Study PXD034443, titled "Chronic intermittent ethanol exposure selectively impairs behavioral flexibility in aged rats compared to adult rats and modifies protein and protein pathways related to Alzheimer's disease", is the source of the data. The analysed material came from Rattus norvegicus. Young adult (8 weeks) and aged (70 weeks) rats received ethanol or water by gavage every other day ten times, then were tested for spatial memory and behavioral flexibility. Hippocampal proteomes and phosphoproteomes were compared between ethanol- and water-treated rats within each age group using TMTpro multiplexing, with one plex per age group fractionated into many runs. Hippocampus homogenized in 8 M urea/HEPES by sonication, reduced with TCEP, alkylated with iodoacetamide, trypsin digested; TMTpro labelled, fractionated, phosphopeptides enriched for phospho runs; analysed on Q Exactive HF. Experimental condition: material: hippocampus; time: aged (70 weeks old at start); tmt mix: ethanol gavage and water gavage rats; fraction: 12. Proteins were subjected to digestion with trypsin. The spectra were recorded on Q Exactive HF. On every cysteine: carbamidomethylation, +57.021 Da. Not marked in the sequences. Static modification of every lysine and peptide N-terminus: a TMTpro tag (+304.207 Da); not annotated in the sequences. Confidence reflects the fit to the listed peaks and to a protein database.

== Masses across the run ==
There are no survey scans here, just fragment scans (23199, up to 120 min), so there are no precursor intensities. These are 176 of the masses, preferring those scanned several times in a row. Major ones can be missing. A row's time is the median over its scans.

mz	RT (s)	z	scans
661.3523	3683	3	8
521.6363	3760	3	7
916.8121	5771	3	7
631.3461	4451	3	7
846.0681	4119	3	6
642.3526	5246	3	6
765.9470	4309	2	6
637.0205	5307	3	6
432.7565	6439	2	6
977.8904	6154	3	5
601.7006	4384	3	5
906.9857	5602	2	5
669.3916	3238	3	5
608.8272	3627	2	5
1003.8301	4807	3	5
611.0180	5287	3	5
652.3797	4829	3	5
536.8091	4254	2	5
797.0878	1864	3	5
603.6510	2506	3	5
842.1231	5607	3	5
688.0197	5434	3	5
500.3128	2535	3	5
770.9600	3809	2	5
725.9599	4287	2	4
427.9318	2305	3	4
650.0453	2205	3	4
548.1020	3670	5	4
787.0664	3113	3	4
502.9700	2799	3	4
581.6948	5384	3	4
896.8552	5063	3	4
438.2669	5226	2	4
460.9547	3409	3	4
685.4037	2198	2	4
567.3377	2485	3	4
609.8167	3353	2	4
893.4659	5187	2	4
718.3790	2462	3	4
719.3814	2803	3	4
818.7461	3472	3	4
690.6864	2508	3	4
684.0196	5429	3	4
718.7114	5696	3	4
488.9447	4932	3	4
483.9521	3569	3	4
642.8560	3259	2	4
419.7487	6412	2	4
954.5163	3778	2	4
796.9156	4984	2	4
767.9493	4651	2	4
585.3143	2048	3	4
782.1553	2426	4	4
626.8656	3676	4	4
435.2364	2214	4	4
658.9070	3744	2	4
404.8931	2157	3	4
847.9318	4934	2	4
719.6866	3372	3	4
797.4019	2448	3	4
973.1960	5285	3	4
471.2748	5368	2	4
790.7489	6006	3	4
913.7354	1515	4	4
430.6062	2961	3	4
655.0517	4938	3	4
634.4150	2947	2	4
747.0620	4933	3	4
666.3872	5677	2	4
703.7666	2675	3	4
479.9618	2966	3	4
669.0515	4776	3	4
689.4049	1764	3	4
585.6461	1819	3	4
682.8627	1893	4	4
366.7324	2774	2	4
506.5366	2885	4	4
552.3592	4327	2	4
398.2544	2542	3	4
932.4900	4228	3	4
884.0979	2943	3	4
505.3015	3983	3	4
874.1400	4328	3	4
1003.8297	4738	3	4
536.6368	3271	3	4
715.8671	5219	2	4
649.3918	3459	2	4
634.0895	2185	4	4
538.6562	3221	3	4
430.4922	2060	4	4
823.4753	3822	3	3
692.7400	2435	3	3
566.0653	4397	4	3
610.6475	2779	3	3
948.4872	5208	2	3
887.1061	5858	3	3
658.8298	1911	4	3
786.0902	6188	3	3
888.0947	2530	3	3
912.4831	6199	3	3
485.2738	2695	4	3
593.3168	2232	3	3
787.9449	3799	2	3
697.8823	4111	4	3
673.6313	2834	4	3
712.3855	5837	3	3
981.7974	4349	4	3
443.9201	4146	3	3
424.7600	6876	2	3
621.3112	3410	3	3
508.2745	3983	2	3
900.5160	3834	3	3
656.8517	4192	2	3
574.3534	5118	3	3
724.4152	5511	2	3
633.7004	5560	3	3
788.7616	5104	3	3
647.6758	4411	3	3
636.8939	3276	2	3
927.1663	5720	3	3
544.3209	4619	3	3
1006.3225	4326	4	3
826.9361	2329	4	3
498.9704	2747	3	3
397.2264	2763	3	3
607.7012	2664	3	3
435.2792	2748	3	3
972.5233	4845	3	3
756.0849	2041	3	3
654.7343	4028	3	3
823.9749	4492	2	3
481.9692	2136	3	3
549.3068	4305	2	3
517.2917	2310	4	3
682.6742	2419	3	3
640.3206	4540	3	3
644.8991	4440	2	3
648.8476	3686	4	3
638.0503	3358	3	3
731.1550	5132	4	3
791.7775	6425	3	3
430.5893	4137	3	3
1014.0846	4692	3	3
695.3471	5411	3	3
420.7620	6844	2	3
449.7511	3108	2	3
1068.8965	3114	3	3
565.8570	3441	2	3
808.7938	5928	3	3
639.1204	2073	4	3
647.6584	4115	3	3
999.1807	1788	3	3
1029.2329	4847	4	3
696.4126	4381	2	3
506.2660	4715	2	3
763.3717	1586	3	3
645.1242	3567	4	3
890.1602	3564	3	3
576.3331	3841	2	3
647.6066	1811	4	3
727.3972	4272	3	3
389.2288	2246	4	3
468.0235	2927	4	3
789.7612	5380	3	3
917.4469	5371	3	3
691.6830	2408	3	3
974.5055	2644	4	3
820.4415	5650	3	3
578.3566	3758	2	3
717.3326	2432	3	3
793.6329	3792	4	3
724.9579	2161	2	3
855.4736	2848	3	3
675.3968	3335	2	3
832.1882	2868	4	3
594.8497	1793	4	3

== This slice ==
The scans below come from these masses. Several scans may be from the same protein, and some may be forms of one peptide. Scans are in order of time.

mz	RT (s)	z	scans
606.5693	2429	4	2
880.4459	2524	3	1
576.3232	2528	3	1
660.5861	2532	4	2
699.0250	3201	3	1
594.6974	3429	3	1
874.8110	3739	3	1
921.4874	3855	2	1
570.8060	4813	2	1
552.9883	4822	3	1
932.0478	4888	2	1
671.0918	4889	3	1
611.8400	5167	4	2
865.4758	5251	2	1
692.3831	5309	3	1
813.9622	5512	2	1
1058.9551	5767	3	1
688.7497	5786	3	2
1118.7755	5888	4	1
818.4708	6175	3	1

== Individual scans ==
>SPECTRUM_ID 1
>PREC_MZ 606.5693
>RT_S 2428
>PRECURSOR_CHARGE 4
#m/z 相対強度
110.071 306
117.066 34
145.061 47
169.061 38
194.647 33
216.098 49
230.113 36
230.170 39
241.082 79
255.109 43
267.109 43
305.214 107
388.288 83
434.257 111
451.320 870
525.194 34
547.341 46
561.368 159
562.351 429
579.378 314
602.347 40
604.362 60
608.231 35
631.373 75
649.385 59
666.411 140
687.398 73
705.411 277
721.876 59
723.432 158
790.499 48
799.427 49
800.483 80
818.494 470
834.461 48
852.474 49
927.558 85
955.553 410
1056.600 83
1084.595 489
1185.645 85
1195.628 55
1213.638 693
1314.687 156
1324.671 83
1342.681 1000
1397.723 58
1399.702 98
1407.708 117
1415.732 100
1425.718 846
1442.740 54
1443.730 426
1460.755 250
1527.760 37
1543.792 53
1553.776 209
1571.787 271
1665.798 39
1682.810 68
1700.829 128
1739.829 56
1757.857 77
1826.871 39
Assignments: 451.320: y1, 579.378: y2, 666.411: y3, 723.432: y4, 852.474: y5, 434.257: b1, 547.341: b2, 604.362: b3, 705.411: b4, 818.494: b5, 955.553: b6, 1084.595: b7, 1213.638: b8, 1342.681: b9, 1443.730: b10, 1571.787: b11, 1700.829: b12, 1757.857: b13, 561.368: y2-H2O, 562.351: y2-NH3, 649.385: y3-NH3, 834.461: y5-H2O, 687.398: b4-H2O, 800.483: b5-H2O, 1195.628: b8-H2O, 1324.671: b9-H2O, 1425.718: b10-H2O, 1553.776: b11-H2O, 1682.810: b12-H2O, 1739.829: b13-H2O, 1826.871: b14-H2O, 790.499: a5, 927.558: a6, 1056.600: a7, 1185.645: a8, 1314.687: a9, 1415.732: a10, 1543.792: a11, 117.066: int GS-CO, 145.061: int GS, 216.098: int SQ, 230.113: int TQ, 267.109: int HE, 525.194: int HEEE, 110.071: imm H, 305.214: cleaved tag
Ranked matches:
* ELGTLHEEETQEGSQK [99%]
Source protein: UDP-glucose:glycoprotein glucosyltransferase 1 (Uggt1, Q9JLA3)

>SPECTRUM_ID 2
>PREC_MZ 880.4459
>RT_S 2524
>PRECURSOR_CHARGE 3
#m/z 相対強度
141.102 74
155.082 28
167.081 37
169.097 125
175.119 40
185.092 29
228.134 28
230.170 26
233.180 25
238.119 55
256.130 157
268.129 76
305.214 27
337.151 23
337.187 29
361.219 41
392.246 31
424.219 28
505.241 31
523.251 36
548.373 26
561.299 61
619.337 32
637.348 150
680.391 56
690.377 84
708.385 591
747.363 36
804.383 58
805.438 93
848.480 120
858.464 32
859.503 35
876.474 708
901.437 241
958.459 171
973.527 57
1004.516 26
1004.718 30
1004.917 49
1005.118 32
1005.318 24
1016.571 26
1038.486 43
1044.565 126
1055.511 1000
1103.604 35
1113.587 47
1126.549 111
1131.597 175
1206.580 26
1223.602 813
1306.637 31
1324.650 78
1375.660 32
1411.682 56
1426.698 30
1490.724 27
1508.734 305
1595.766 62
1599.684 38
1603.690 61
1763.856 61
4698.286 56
Assignments: 175.119: y1, 361.219: y3, 561.299: y5, 747.363: y7, 804.383: y8, 901.437: y9, 958.459: y10, 1055.511: y11, 1126.549: y12, 1223.602: y13, 1324.650: y14, 1411.682: y15, 1508.734: y16, 1595.766: y17, 1763.856: y19, 392.246: b1, 637.348: b4, 708.385: b5, 805.438: b6, 876.474: b7, 973.527: b8, 1044.565: b9, 1131.597: b10, 1038.486: y11-NH3, 1206.580: y13-NH3, 1306.637: y14-H2O, 1490.724: y16-H2O, 619.337: b4-H2O, 690.377: b5-H2O, 858.464: b7-H2O, 1113.587: b10-H2O, 680.391: a5, 848.480: a7, 1016.571: a9, 1103.604: a10, 141.102: int AP-CO, 155.082: int PG, 167.081: int SP-H2O, 169.097: int AP, 185.092: int SP, 238.119: int PAS-H2O, 256.130: int PAS, 337.187: int APAP, 424.219: int PAPAS, 305.214: cleaved tag
Ranked matches:
* SSGTAPAPASPSTPAPGPGGEAESVR [99%]
Source protein: Spastin (Spast, B2RYN7)

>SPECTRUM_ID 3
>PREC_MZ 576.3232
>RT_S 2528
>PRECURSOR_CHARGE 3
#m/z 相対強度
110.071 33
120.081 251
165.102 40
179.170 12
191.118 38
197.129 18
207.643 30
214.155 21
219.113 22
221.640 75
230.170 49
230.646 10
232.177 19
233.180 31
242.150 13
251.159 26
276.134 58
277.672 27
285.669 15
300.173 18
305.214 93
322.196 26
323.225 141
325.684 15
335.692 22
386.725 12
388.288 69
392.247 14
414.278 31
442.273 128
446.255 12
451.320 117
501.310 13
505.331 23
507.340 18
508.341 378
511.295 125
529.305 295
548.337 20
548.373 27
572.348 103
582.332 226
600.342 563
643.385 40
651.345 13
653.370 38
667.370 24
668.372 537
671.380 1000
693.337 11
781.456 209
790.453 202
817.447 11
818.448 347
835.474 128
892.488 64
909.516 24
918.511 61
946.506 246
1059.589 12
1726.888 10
Assignments: 451.320: y1, 508.341: y2, 668.372: y3, 781.456: y4, 909.516: y5, 442.273: b1, 221.640: b1(2+), 529.305: b2, 600.342: b3, 671.380: b4, 818.448: b5, 946.506: b6, 1059.589: b7, 651.345: y3-NH3, 892.488: y5-NH3, 511.295: b2-H2O, 582.332: b3-H2O, 653.370: b4-H2O, 414.278: a1, 501.310: a2, 572.348: a3, 643.385: a4, 790.453: a5, 918.511: a6, 191.118: int AF-CO, 214.155: int QL-CO, 219.113: int AF, 242.150: int QL, 276.134: int FQ, 110.071: imm H, 120.081: imm F, 305.214: cleaved tag
Ranked matches:
* HSAAFQLCGK [99%]
Source protein: E3 ubiquitin-protein ligase (Ubr1, D5MTG9)

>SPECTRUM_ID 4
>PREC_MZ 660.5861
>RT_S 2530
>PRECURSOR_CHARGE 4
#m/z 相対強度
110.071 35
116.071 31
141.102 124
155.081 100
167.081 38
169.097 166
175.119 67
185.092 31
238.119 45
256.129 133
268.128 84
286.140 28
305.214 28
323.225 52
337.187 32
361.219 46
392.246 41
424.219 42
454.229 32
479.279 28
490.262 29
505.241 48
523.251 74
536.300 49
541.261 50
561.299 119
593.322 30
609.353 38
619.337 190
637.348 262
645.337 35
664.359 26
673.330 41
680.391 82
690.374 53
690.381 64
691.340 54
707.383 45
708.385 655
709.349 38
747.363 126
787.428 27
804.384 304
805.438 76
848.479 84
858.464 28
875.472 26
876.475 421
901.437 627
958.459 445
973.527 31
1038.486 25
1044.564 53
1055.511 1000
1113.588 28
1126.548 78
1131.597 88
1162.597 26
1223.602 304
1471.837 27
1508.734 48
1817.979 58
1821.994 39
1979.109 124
Same neutral mass as scan 2, in a different charge state and at about the same time. The peaks in common include that scan's y7, y8, y9, y10, y11, y12, y13 and y16.
Assignments: 175.119: y1, 361.219: y3, 490.262: y4, 561.299: y5, 747.363: y7, 804.384: y8, 901.437: y9, 958.459: y10, 1055.511: y11, 1126.548: y12, 1223.602: y13, 1508.734: y16, 392.246: b1, 479.279: b2, 536.300: b3, 637.348: b4, 708.385: b5, 805.438: b6, 876.475: b7, 973.527: b8, 1044.564: b9, 1131.597: b10, 1038.486: y11-NH3, 619.337: b4-H2O, 690.374: b5-H2O, 787.428: b6-H2O, 858.464: b7-H2O, 1113.588: b10-H2O, 609.353: a4, 680.391: a5, 848.479: a7, 141.102: int AP-CO, 155.081: int PG, 167.081: int SP-H2O, 169.097: int AP, 185.092: int SP, 238.119: int PAS-H2O, 256.129: int PAS, 268.128: int PST-H2O, 286.140: int PST, 337.187: int APAP, 424.219: int PAPAS, 454.229: int PSTPA, 541.261: int PASPST, 305.214: cleaved tag
Ranked matches:
* SSGTAPAPASPSTPAPGPGGEAESVR [99%]
Source protein: Spastin (Spast, B2RYN7)

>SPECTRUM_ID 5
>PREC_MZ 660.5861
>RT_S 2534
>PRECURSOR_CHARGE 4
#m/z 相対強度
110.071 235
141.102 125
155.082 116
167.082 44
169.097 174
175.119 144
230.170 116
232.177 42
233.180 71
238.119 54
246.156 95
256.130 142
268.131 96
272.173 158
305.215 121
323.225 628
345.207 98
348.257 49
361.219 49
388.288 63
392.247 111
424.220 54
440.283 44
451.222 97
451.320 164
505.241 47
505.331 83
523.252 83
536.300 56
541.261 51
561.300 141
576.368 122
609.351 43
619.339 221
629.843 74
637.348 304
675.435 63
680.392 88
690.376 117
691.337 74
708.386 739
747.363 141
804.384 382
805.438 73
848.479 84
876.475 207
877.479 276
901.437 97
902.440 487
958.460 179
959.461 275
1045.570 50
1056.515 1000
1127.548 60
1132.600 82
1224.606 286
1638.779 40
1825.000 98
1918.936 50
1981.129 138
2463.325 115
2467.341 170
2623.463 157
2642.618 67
The same precursor as scan 4 and at about the same time. Shared peaks include that scan's b7, y1, y3, y5, y7, y8, y9 and y10.
Assignments: 175.119: y1, 361.219: y3, 561.300: y5, 747.363: y7, 804.384: y8, 901.437: y9, 451.222: y9(2+), 958.460: y10, 392.247: b1, 536.300: b3, 637.348: b4, 708.386: b5, 805.438: b6, 876.475: b7, 619.339: b4-H2O, 690.376: b5-H2O, 609.351: a4, 680.392: a5, 848.479: a7, 238.119: int PAS-H2O, 256.130: int PAS, 424.220: int PAPAS, 541.261: int PASPST, 305.215: cleaved tag
Ranked matches:
* SSGTAPAPASPSTPAPGPGGEAESVR [99%]
Source protein: Spastin (Spast, B2RYN7)

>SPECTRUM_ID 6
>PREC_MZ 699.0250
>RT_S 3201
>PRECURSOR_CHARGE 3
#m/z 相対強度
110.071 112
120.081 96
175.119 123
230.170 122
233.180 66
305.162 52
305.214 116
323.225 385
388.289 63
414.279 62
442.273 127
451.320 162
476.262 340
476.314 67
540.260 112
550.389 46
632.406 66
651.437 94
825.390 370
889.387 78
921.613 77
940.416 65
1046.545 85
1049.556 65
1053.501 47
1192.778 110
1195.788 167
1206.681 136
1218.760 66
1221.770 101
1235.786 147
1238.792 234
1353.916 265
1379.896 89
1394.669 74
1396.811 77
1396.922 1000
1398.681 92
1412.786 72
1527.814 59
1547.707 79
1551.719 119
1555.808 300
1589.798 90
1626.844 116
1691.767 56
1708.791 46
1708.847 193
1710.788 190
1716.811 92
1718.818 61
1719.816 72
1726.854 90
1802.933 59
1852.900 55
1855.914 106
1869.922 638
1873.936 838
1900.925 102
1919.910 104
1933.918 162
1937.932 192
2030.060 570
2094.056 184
Assignments: none
Ranked matches: none found

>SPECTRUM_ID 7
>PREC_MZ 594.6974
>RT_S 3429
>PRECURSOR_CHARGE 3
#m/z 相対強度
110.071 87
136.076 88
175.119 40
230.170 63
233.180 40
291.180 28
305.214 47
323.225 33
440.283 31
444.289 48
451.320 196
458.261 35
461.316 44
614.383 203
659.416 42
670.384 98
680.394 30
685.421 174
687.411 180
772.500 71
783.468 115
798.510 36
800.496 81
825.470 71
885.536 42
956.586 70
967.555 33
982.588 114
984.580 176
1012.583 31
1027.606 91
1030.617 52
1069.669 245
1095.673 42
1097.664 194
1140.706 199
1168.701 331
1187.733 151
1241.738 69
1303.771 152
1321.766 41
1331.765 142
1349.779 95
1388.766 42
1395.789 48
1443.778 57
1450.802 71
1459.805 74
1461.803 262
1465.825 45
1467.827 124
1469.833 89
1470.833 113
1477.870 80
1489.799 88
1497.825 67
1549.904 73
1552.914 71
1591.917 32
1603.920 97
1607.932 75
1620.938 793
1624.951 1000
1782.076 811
Assignments: 451.320: y1, 614.383: y2, 685.421: y3, 798.510: y4, 885.536: y5, 982.588: y6, 1095.673: y7, 1321.766: y9, 461.316: b1, 687.411: b3, 800.496: b4, 984.580: b6, 1097.664: b7, 1168.701: b8, 1331.765: b9, 670.384: b3-NH3, 783.468: b4-NH3, 967.555: b6-NH3, 659.416: a3, 772.500: a4, 956.586: a6, 1069.669: a7, 1140.706: a8, 1303.771: a9, 1782.076: precursor, 136.076: imm Y, 305.214: cleaved tag
Ranked matches:
* RPELPSLAYK [99%]
Source protein: Palmitoyl-protein thioesterase ABHD10, mitochondrial (Abhd10, Q5I0K5)

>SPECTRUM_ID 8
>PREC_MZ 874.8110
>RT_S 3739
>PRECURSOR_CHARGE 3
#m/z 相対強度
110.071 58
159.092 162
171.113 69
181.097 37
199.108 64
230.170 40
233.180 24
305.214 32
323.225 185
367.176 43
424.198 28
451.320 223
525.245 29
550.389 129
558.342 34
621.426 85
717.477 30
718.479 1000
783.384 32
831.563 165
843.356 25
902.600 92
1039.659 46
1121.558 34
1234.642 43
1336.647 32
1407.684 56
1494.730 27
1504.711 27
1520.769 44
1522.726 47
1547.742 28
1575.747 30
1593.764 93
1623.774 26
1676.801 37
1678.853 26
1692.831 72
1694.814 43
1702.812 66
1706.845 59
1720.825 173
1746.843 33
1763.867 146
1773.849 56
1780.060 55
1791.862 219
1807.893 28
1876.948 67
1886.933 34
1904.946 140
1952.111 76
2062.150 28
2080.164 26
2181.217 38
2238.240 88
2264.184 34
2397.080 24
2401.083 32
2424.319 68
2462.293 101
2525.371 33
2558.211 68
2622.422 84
Assignments: 451.320: y1, 550.389: y2, 621.426: y3, 718.479: y4, 831.563: y5, 902.600: y6, 1039.659: y7, 1720.825: b13, 1791.862: b14, 1904.946: b15, 1702.812: b13-H2O, 1773.849: b14-H2O, 1886.933: b15-H2O, 1692.831: a13, 1763.867: a14, 1876.948: a15, 2622.422: precursor, 171.113: int AV, 110.071: imm H, 159.092: imm W, 305.214: cleaved tag
Ranked matches:
* PTWGTQGDFSTTHALPAVK [90%]
Source protein: Calcium-dependent secretion activator 1 (Cadps, Q62717)

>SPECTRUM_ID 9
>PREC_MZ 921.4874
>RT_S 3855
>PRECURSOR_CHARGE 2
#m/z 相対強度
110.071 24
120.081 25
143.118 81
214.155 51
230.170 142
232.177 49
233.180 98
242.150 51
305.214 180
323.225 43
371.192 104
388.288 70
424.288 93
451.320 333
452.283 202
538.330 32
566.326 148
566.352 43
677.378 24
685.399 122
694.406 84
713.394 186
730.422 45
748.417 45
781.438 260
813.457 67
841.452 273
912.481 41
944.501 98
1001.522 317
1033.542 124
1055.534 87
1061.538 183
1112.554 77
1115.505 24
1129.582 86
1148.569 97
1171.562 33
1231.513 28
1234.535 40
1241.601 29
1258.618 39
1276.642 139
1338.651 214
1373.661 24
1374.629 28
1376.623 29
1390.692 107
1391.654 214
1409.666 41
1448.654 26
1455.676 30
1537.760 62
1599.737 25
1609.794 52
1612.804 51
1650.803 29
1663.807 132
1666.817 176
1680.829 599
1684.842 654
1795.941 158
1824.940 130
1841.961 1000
Assignments: 451.320: y1, 566.352: y2, 694.406: y3, 781.438: y4, 944.501: y5, 1001.522: y6, 1129.582: y7, 1390.692: y9, 452.283: b1, 566.326: b2, 713.394: b3, 841.452: b4, 1061.538: b6, 1148.569: b7, 1391.654: b9, 677.378: y3-NH3, 1112.554: y7-NH3, 1258.618: b8-H2O, 1374.629: b9-NH3, 424.288: a1, 538.330: a2, 685.399: a3, 813.457: a4, 1033.542: a6, 912.481: precursor-H2O(2+), 1841.961: precursor, 120.081: imm F, 305.214: cleaved tag
Ranked matches:
* FNFQGYSQDK [99%]
Source protein: E3 ubiquitin-protein ligase (Ubr1, D5MTG9)

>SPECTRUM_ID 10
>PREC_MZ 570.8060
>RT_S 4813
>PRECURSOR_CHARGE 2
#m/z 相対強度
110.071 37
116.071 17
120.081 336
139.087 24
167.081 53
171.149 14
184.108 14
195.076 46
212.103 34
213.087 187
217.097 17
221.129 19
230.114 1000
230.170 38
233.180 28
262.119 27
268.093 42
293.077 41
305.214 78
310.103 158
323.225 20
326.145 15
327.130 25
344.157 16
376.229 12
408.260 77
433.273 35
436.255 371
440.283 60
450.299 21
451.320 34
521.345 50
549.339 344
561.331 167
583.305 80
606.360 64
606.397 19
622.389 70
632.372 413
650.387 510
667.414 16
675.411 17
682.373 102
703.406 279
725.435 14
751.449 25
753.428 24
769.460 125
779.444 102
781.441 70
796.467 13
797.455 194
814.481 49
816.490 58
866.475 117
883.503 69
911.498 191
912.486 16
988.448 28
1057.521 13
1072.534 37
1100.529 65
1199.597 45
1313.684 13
Assignments: 230.114: y2, 344.157: y3, 436.255: b1, 549.339: b2, 650.387: b3, 797.455: b4, 911.498: b5, 212.103: y2-H2O, 213.087: y2-NH3, 326.145: y3-H2O, 327.130: y3-NH3, 632.372: b3-H2O, 779.444: b4-H2O, 408.260: a1, 521.345: a2, 622.389: a3, 769.460: a4, 883.503: a5, 262.119: int FN, 120.081: imm F, 305.214: cleaved tag
Ranked matches:
* MLTFNPN [95%]
Source protein: Mitogen-activated protein kinase 3 (Mapk3, P21708)

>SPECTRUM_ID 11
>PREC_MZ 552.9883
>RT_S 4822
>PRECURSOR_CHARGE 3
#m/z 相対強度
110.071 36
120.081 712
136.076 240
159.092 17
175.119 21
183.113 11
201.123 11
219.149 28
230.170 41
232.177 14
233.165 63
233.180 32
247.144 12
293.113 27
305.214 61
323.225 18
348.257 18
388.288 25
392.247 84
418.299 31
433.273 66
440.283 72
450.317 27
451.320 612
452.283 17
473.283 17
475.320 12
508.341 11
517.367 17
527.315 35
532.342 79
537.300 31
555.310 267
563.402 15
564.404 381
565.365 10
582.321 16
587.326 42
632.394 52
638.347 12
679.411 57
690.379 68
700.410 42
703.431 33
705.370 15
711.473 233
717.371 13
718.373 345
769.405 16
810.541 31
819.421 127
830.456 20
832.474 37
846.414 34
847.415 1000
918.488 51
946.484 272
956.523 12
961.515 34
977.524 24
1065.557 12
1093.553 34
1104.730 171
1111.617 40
Assignments: 451.320: y1, 564.404: y2, 711.473: y3, 810.541: y4, 392.247: b1, 555.310: b2, 718.373: b3, 847.415: b4, 946.484: b5, 1093.553: b6, 537.300: b2-H2O, 527.315: a2, 690.379: a3, 819.421: a4, 918.488: a5, 1065.557: a6, 219.149: int VF-CO, 247.144: int VF, 293.113: int YE, 120.081: imm F, 136.076: imm Y, 305.214: cleaved tag
Ranked matches:
* SYYEVFLK [99%]
Source protein: Calcium-dependent secretion activator 1 (Cadps, Q62717)

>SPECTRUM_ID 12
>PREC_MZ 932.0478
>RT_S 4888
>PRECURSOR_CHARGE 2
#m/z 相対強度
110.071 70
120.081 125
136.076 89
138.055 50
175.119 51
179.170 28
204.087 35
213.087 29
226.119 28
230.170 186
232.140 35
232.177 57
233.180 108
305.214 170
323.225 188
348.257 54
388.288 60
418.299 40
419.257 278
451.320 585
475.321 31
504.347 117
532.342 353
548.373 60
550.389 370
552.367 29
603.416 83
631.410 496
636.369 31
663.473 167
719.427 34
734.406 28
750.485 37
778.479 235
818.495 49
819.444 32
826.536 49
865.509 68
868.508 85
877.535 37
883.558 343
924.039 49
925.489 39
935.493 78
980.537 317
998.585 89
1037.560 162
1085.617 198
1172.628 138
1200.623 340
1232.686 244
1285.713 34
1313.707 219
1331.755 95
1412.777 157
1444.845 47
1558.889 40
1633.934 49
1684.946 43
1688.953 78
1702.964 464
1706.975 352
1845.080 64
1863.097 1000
Assignments: 451.320: y1, 550.389: y2, 663.473: y3, 826.536: y4, 883.558: y5, 998.585: y6, 1085.617: y7, 1232.686: y8, 1331.755: y9, 1444.845: y10, 419.257: b1, 532.342: b2, 631.410: b3, 778.479: b4, 865.509: b5, 980.537: b6, 1037.560: b7, 1200.623: b8, 1313.707: b9, 1412.777: b10, 504.347: a2, 603.416: a3, 750.485: a4, 1172.628: a8, 1285.713: a9, 1863.097: precursor, 120.081: imm F, 136.076: imm Y, 305.214: cleaved tag
Ranked matches:
* NLVFSDGYIVK [99%]
Source protein: Ribosomal protein S6 kinase alpha-1 (Rps6ka1, Q63531)

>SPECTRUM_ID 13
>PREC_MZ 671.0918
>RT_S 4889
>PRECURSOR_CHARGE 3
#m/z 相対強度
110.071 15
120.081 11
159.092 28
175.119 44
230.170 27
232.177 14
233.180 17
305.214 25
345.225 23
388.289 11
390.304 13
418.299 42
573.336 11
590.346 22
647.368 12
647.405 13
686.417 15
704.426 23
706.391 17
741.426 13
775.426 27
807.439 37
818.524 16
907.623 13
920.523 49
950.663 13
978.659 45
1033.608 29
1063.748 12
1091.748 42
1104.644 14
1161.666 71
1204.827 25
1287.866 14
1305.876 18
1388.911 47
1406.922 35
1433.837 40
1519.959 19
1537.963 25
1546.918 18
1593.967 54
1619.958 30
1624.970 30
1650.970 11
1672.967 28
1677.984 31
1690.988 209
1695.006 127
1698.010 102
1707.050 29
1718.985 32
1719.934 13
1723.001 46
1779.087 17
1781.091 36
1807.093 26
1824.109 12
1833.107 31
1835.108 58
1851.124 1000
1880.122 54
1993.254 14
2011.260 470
Assignments: 175.119: y1, 706.391: y6, 807.439: y7, 920.523: y8, 1033.608: y9, 1104.644: y10, 1161.666: y11, 1593.967: y12, 418.299: b1, 907.623: b3, 978.659: b4, 1091.748: b5, 1204.827: b6, 1305.876: b7, 1406.922: b8, 1537.963: b9, 1287.866: b7-H2O, 1388.911: b8-H2O, 1519.959: b9-H2O, 390.304: a1, 950.663: a4, 1063.748: a5, 2011.260: precursor, 305.214: cleaved tag
Ranked matches:
* LKGAILTTMLVSR [99%]
Source protein: Calcium/calmodulin-dependent protein kinase type II subunit gamma (Camk2g, P11730)

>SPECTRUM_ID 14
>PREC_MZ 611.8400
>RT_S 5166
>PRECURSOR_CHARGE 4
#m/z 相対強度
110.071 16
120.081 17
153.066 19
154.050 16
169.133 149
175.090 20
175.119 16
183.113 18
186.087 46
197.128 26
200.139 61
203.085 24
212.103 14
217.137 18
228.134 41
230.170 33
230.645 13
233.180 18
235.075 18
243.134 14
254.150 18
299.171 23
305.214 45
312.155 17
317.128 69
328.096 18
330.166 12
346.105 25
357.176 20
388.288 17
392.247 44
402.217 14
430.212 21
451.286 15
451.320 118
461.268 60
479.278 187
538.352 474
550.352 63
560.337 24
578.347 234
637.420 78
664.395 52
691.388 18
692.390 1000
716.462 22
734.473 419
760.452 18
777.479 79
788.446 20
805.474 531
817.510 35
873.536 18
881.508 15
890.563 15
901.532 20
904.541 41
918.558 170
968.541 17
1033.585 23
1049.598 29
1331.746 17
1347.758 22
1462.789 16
Assignments: 451.320: y1, 538.352: y2, 637.420: y3, 734.473: y4, 881.508: y5, 968.541: y6, 392.247: b1, 479.278: b2, 578.347: b3, 692.390: b4, 805.474: b5, 918.558: b6, 1049.598: b7, 1347.758: b10, 716.462: y4-H2O, 817.510: y5-CH4SO, 904.541: y6-CH4SO, 1033.585: y7-CH4SO, 1331.746: y10-CH4SO, 1462.789: y11-CH4SO, 461.268: b2-H2O, 560.337: b3-H2O, 788.446: b5-NH3, 901.532: b6-NH3, 451.286: a2, 550.352: a3, 664.395: a4, 777.479: a5, 890.563: a6, 169.133: int PV-CO, 175.090: int MA-CO, 186.087: int AN, 197.128: int PV, 200.139: int NL-CO, 203.085: int MA, 228.134: int NL, 235.075: int SM[Oxidation], 243.134: int LE, 299.171: int ANL, 312.155: int LES-H2O, 317.128: int MAN, 330.166: int LES, 357.176: int NLE, 430.212: int LMAN, 305.214: cleaved tag
Ranked matches:
* SSVNLLMANLESM[Oxidation]PVSK [99%]
Source protein: Calcium-dependent secretion activator 1 (Cadps, Q62717)

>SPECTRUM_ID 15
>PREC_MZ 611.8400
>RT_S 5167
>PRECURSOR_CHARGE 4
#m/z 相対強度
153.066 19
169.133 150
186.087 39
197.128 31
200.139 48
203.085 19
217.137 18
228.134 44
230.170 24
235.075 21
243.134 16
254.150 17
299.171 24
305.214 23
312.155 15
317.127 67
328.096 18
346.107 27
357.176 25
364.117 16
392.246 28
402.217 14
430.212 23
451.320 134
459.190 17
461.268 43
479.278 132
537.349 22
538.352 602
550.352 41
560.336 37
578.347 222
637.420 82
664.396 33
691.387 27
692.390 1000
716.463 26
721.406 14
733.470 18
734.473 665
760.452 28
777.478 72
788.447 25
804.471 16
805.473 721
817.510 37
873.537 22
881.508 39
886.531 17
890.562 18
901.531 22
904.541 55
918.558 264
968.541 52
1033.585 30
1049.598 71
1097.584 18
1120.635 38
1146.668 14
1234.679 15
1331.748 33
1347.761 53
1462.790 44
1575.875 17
Same precursor as scan 14 and at about the same time. The peaks in common include that scan's b7, b10, y1, y2, y3, y4, y5 and y6.
Assignments: 451.320: y1, 538.352: y2, 637.420: y3, 734.473: y4, 881.508: y5, 968.541: y6, 1097.584: y7, 392.246: b1, 479.278: b2, 578.347: b3, 692.390: b4, 805.473: b5, 918.558: b6, 1049.598: b7, 1120.635: b8, 1234.679: b9, 1347.761: b10, 716.463: y4-H2O, 817.510: y5-CH4SO, 904.541: y6-CH4SO, 1033.585: y7-CH4SO, 1146.668: y8-CH4SO, 1331.748: y10-CH4SO, 1462.790: y11-CH4SO, 1575.875: y12-CH4SO, 461.268: b2-H2O, 560.336: b3-H2O, 788.447: b5-NH3, 901.531: b6-NH3, 550.352: a3, 664.396: a4, 777.478: a5, 890.562: a6, 169.133: int PV-CO, 186.087: int AN, 197.128: int PV, 200.139: int NL-CO, 203.085: int MA, 228.134: int NL, 235.075: int SM[Oxidation], 243.134: int LE, 299.171: int ANL, 317.127: int MAN, 346.107: int ESM[Oxidation]-H2O, 357.176: int NLE, 364.117: int ESM[Oxidation], 430.212: int LMAN, 305.214: cleaved tag
Ranked matches:
* SSVNLLMANLESM[Oxidation]PVSK [99%]
Source protein: Calcium-dependent secretion activator 1 (Cadps, Q62717)

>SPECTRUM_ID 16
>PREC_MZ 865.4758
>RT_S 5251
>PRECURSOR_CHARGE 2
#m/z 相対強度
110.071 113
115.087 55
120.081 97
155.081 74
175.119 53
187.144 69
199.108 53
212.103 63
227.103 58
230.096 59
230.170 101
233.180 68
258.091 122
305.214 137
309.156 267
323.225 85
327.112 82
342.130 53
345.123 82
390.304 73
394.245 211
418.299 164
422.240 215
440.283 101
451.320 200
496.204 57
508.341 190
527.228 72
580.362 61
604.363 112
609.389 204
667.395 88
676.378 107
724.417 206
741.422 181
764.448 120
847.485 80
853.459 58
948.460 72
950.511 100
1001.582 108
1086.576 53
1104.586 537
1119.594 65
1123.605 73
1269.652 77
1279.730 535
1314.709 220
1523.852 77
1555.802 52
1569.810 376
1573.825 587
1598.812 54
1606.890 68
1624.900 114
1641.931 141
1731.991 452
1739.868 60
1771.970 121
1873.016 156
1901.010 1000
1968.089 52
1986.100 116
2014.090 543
Assignments: 175.119: y1, 676.378: y6, 1269.652: y11, 1555.802: b12, 1123.605: b8-H2O, 120.081: imm F, 305.214: cleaved tag
Ranked matches:
* GVTYSLESFLGPR [90%]
Source protein: Phosphatidylserine decarboxylase proenzyme, mitochondrial (Pisd, D3ZAW2)

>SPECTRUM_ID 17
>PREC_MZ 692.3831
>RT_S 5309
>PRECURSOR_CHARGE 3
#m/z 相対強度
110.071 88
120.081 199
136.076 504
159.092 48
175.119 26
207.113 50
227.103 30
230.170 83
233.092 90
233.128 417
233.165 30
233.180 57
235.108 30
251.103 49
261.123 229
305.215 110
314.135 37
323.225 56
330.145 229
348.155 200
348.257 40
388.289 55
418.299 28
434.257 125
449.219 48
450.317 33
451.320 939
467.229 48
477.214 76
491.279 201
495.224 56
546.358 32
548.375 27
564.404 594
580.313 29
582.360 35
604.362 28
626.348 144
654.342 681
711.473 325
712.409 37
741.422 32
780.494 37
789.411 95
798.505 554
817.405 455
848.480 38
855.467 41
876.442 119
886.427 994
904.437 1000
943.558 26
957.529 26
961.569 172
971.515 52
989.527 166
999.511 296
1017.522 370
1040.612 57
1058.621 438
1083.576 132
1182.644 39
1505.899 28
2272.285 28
Assignments: 451.320: y1, 564.404: y2, 711.473: y3, 798.505: y4, 961.569: y5, 1058.621: y6, 434.257: b1, 491.279: b2, 654.342: b3, 817.405: b4, 904.437: b5, 1017.522: b6, 780.494: y4-H2O, 943.558: y5-H2O, 1040.612: y6-H2O, 886.427: b5-H2O, 999.511: b6-H2O, 626.348: a3, 789.411: a4, 876.442: a5, 989.527: a6, 207.113: int SF-CO, 233.092: int YS-H2O, 233.128: int PY-CO, 235.108: int SF, 251.103: int YS, 261.123: int PY, 330.145: int PYS-H2O, 348.155: int PYS, 495.224: int PYSF, 120.081: imm F, 136.076: imm Y, 305.215: cleaved tag
Ranked matches:
* EGYYSIPYSFIK [99%]
Source protein: Palmitoyl-protein thioesterase ABHD10, mitochondrial (Abhd10, Q5I0K5)

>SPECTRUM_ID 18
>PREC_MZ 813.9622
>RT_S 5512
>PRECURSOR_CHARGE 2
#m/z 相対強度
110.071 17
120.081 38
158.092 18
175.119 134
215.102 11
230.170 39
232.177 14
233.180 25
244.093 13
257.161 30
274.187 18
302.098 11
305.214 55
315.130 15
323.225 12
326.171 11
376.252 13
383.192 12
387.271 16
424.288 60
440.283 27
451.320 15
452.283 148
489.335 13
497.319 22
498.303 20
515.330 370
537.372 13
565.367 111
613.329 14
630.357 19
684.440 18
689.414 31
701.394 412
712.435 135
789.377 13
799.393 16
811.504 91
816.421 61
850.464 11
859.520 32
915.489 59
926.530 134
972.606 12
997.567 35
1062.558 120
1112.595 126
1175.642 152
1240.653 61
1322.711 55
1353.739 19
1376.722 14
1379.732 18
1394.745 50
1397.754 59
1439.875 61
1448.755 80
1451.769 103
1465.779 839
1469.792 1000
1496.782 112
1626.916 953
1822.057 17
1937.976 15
Assignments: 175.119: y1, 274.187: y2, 387.271: y3, 515.330: y4, 630.357: y5, 701.394: y6, 816.421: y7, 915.489: y8, 1062.558: y9, 1175.642: y10, 452.283: b1, 565.367: b2, 712.435: b3, 811.504: b4, 926.530: b5, 997.567: b6, 1112.595: b7, 1240.653: b8, 1353.739: b9, 158.092: y1-NH3, 257.161: y2-NH3, 497.319: y4-H2O, 498.303: y4-NH3, 613.329: y5-NH3, 799.393: y7-NH3, 424.288: a1, 537.372: a2, 684.440: a3, 1626.916: precursor, 302.098: int DAD, 315.130: int ADQ, 120.081: imm F, 305.214: cleaved tag
Ranked matches:
* FLFVDADQIVR [99%]
Source protein: UDP-glucose:glycoprotein glucosyltransferase 1 (Uggt1, Q9JLA3)

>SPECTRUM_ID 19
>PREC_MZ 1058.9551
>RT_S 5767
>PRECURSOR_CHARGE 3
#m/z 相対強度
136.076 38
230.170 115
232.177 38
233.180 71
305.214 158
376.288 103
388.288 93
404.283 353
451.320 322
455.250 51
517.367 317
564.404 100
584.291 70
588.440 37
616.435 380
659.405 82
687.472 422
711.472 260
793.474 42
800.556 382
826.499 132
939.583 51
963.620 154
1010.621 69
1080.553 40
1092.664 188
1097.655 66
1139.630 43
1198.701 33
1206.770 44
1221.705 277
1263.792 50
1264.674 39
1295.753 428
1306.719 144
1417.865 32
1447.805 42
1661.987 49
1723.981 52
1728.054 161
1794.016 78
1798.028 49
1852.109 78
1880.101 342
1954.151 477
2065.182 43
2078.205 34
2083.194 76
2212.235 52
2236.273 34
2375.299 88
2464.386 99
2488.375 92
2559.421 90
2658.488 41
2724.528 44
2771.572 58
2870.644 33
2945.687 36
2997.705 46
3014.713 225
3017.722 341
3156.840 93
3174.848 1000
Assignments: 451.320: y1, 564.404: y2, 711.472: y3, 826.499: y4, 939.583: y5, 1010.621: y6, 1097.655: y7, 1198.701: y8, 1295.753: y9, 1728.054: y10, 1954.151: y12, 2083.194: y13, 2212.235: y14, 2375.299: y15, 2488.375: y16, 2559.421: y17, 2658.488: y18, 2771.572: y19, 404.283: b1, 517.367: b2, 616.435: b3, 687.472: b4, 800.556: b5, 963.620: b6, 1092.664: b7, 1221.705: b8, 1447.805: b10, 1880.101: b11, 2078.205: b13, 2236.273: b15, 2464.386: b17, 2724.528: b19, 2065.182: y13-H2O, 376.288: a1, 588.440: a3, 1852.109: a11, 3174.848: precursor, 659.405: int PEK, 136.076: imm Y, 305.214: cleaved tag
Ranked matches:
* VLVALYEEPEKPTSALDFLK [99%]
Source protein: RCG31143 (Mycbp, A6IS38)

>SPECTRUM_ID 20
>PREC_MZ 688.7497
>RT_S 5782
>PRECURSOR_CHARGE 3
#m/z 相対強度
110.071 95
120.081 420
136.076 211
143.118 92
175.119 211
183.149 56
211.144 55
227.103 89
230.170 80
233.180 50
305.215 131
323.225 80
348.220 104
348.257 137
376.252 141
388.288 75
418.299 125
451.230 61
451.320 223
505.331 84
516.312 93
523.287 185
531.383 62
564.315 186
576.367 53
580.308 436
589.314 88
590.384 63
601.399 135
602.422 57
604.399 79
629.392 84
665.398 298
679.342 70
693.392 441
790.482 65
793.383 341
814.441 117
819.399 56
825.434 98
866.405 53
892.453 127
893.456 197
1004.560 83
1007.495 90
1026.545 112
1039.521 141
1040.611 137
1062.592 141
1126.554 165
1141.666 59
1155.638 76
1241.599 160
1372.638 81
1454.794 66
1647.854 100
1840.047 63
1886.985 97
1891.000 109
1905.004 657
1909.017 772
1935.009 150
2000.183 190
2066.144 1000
Assignments: none
Ranked matches: unidentified

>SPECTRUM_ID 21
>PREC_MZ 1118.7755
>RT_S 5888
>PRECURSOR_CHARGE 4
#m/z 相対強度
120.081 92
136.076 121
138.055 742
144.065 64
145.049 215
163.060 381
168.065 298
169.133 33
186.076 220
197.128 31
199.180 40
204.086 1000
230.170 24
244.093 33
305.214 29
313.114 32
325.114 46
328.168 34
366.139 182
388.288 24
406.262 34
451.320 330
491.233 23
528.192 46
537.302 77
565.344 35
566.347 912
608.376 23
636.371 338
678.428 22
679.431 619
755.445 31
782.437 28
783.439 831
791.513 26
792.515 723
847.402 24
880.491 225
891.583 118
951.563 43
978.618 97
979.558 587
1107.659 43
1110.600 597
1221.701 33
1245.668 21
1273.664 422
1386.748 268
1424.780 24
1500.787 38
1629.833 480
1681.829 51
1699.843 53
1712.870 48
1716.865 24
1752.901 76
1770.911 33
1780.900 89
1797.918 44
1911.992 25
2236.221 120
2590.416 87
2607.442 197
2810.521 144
Assignments: 451.320: y1, 566.347: y2, 679.431: y3, 792.515: y4, 891.583: y5, 978.618: y6, 1107.659: y7, 1221.701: y8, 406.262: b1, 537.302: b2, 636.371: b3, 783.439: b4, 880.491: b5, 979.558: b6, 1110.600: b7, 1273.664: b8, 1386.748: b9, 1500.787: b10, 1629.833: b11, 1716.865: b12, 1699.843: b12-NH3, 1797.918: b13-H2O, 1911.992: b14-NH3, 608.376: a3, 755.445: a4, 951.563: a6, 1245.668: a8, 138.055: oxonium HexNAc fragment, 144.065: oxonium HexNAc fragment, 168.065: oxonium HexNAc-2H2O, 186.076: oxonium HexNAc-H2O, 204.086: oxonium HexNAc, 366.139: oxonium HexHexNAc, 528.192: oxonium Hex2HexNAc, 2607.442: Y0, 2810.521: Y1, 169.133: int PV-CO, 197.128: int PV, 244.093: int NE, 328.168: int PVM, 491.233: int PVMY, 120.081: imm F, 136.076: imm Y, 305.214: cleaved tag
Ranked matches:
* TMVFPVMYLN[Glycan:HexNAc2Hex9]ESVLIDK [90%]
Source protein: Lysosome membrane protein 2 (Scarb2, P27615)

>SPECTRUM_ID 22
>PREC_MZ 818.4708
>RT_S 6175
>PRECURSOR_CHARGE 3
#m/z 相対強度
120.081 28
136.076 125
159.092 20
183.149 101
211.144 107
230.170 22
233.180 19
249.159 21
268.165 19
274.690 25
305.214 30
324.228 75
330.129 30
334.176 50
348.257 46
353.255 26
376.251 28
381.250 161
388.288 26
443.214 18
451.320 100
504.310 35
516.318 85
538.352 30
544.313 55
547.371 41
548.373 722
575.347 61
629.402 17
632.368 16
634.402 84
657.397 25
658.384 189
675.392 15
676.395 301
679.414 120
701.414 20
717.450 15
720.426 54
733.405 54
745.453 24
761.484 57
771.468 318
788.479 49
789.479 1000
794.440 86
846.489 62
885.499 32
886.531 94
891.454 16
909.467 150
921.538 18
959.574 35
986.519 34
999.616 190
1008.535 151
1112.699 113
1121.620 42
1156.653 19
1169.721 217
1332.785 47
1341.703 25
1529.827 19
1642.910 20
Assignments: 451.320: y1, 548.373: y2, 274.690: y2(2+), 679.414: y3, 794.440: y4, 909.467: y5, 1008.535: y6, 1121.620: y7, 1341.703: y9, 376.251: b1, 504.310: b2, 575.347: b3, 676.395: b4, 789.479: b5, 886.531: b6, 999.616: b7, 1112.699: b8, 1169.721: b9, 1332.785: b10, 891.454: y5-H2O, 658.384: b4-H2O, 771.468: b5-H2O, 348.257: a1, 761.484: a5, 183.149: int IP-CO, 211.144: int IP, 324.228: int IPL, 330.129: int VDD, 334.176: int LGY, 381.250: int PLLG, 443.214: int IVDD, 544.313: int PLLGY, 657.397: int PLLGYI, 136.076: imm Y, 305.214: cleaved tag
Ranked matches:
* AQATIPLLGYIVDDMPK [99%]
Source protein: FYVE, RhoGEF and PH domain-containing protein 4 (Fgd4, O88387)

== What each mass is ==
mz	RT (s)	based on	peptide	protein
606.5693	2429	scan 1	ELGTLHEEETQEGSQK	Uggt1
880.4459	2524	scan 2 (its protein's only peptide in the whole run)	SSGTAPAPASPSTPAPGPGGEAESVR	Spast (rests on one peptide)
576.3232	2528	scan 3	HSAAFQLCGK	Ubr1
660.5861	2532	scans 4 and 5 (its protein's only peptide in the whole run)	SSGTAPAPASPSTPAPGPGGEAESVR	Spast (rests on one peptide)
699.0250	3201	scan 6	unknown	-
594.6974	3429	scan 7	RPELPSLAYK	Abhd10
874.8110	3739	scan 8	PTWGTQGDFSTTHALPAVK	Cadps
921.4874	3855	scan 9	FNFQGYSQDK	Ubr1
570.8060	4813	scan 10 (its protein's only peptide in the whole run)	MLTFNPN	Mapk3 (rests on one peptide)
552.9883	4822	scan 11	SYYEVFLK	Cadps
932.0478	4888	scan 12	NLVFSDGYIVK	Rps6ka1
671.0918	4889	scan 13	LKGAILTTMLVSR	Camk2g
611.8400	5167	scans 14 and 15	SSVNLLMANLESM[Oxidation]PVSK	Cadps
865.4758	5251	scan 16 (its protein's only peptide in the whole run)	GVTYSLESFLGPR	Pisd (rests on one peptide)
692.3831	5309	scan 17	EGYYSIPYSFIK	Abhd10
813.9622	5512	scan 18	FLFVDADQIVR	Uggt1
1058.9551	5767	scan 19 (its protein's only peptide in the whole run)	VLVALYEEPEKPTSALDFLK	Mycbp (rests on one peptide)
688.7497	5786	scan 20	unknown	-
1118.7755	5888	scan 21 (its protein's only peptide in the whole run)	TMVFPVMYLN[Glycan:HexNAc2Hex9]ESVLIDK	Scarb2 (rests on one peptide)
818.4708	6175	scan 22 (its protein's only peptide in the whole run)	AQATIPLLGYIVDDMPK	Fgd4 (rests on one peptide)

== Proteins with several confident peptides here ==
- Scans 1 and 18: 2 peptides of UDP-glucose:glycoprotein glucosyltransferase 1 (Uggt1, Q9JLA3). These scans cover residues 1354-1364 and 1532-1547 of its 1551 residues.
- Scans 3 and 9: 2 peptides of E3 ubiquitin-protein ligase (Ubr1, D5MTG9). These scans cover residues 92-101 and 459-468 of its 1757 residues.
- Scans 7 and 17: 2 peptides of Palmitoyl-protein thioesterase ABHD10, mitochondrial (Abhd10, Q5I0K5). These scans cover residues 51-60 and 203-214 of its 297 residues.
- Scans 8, 11, 14 and 15: 3 peptides of Calcium-dependent secretion activator 1 (Cadps, Q62717). These scans cover residues 180-187, 343-359 and 439-457 of its 1289 residues.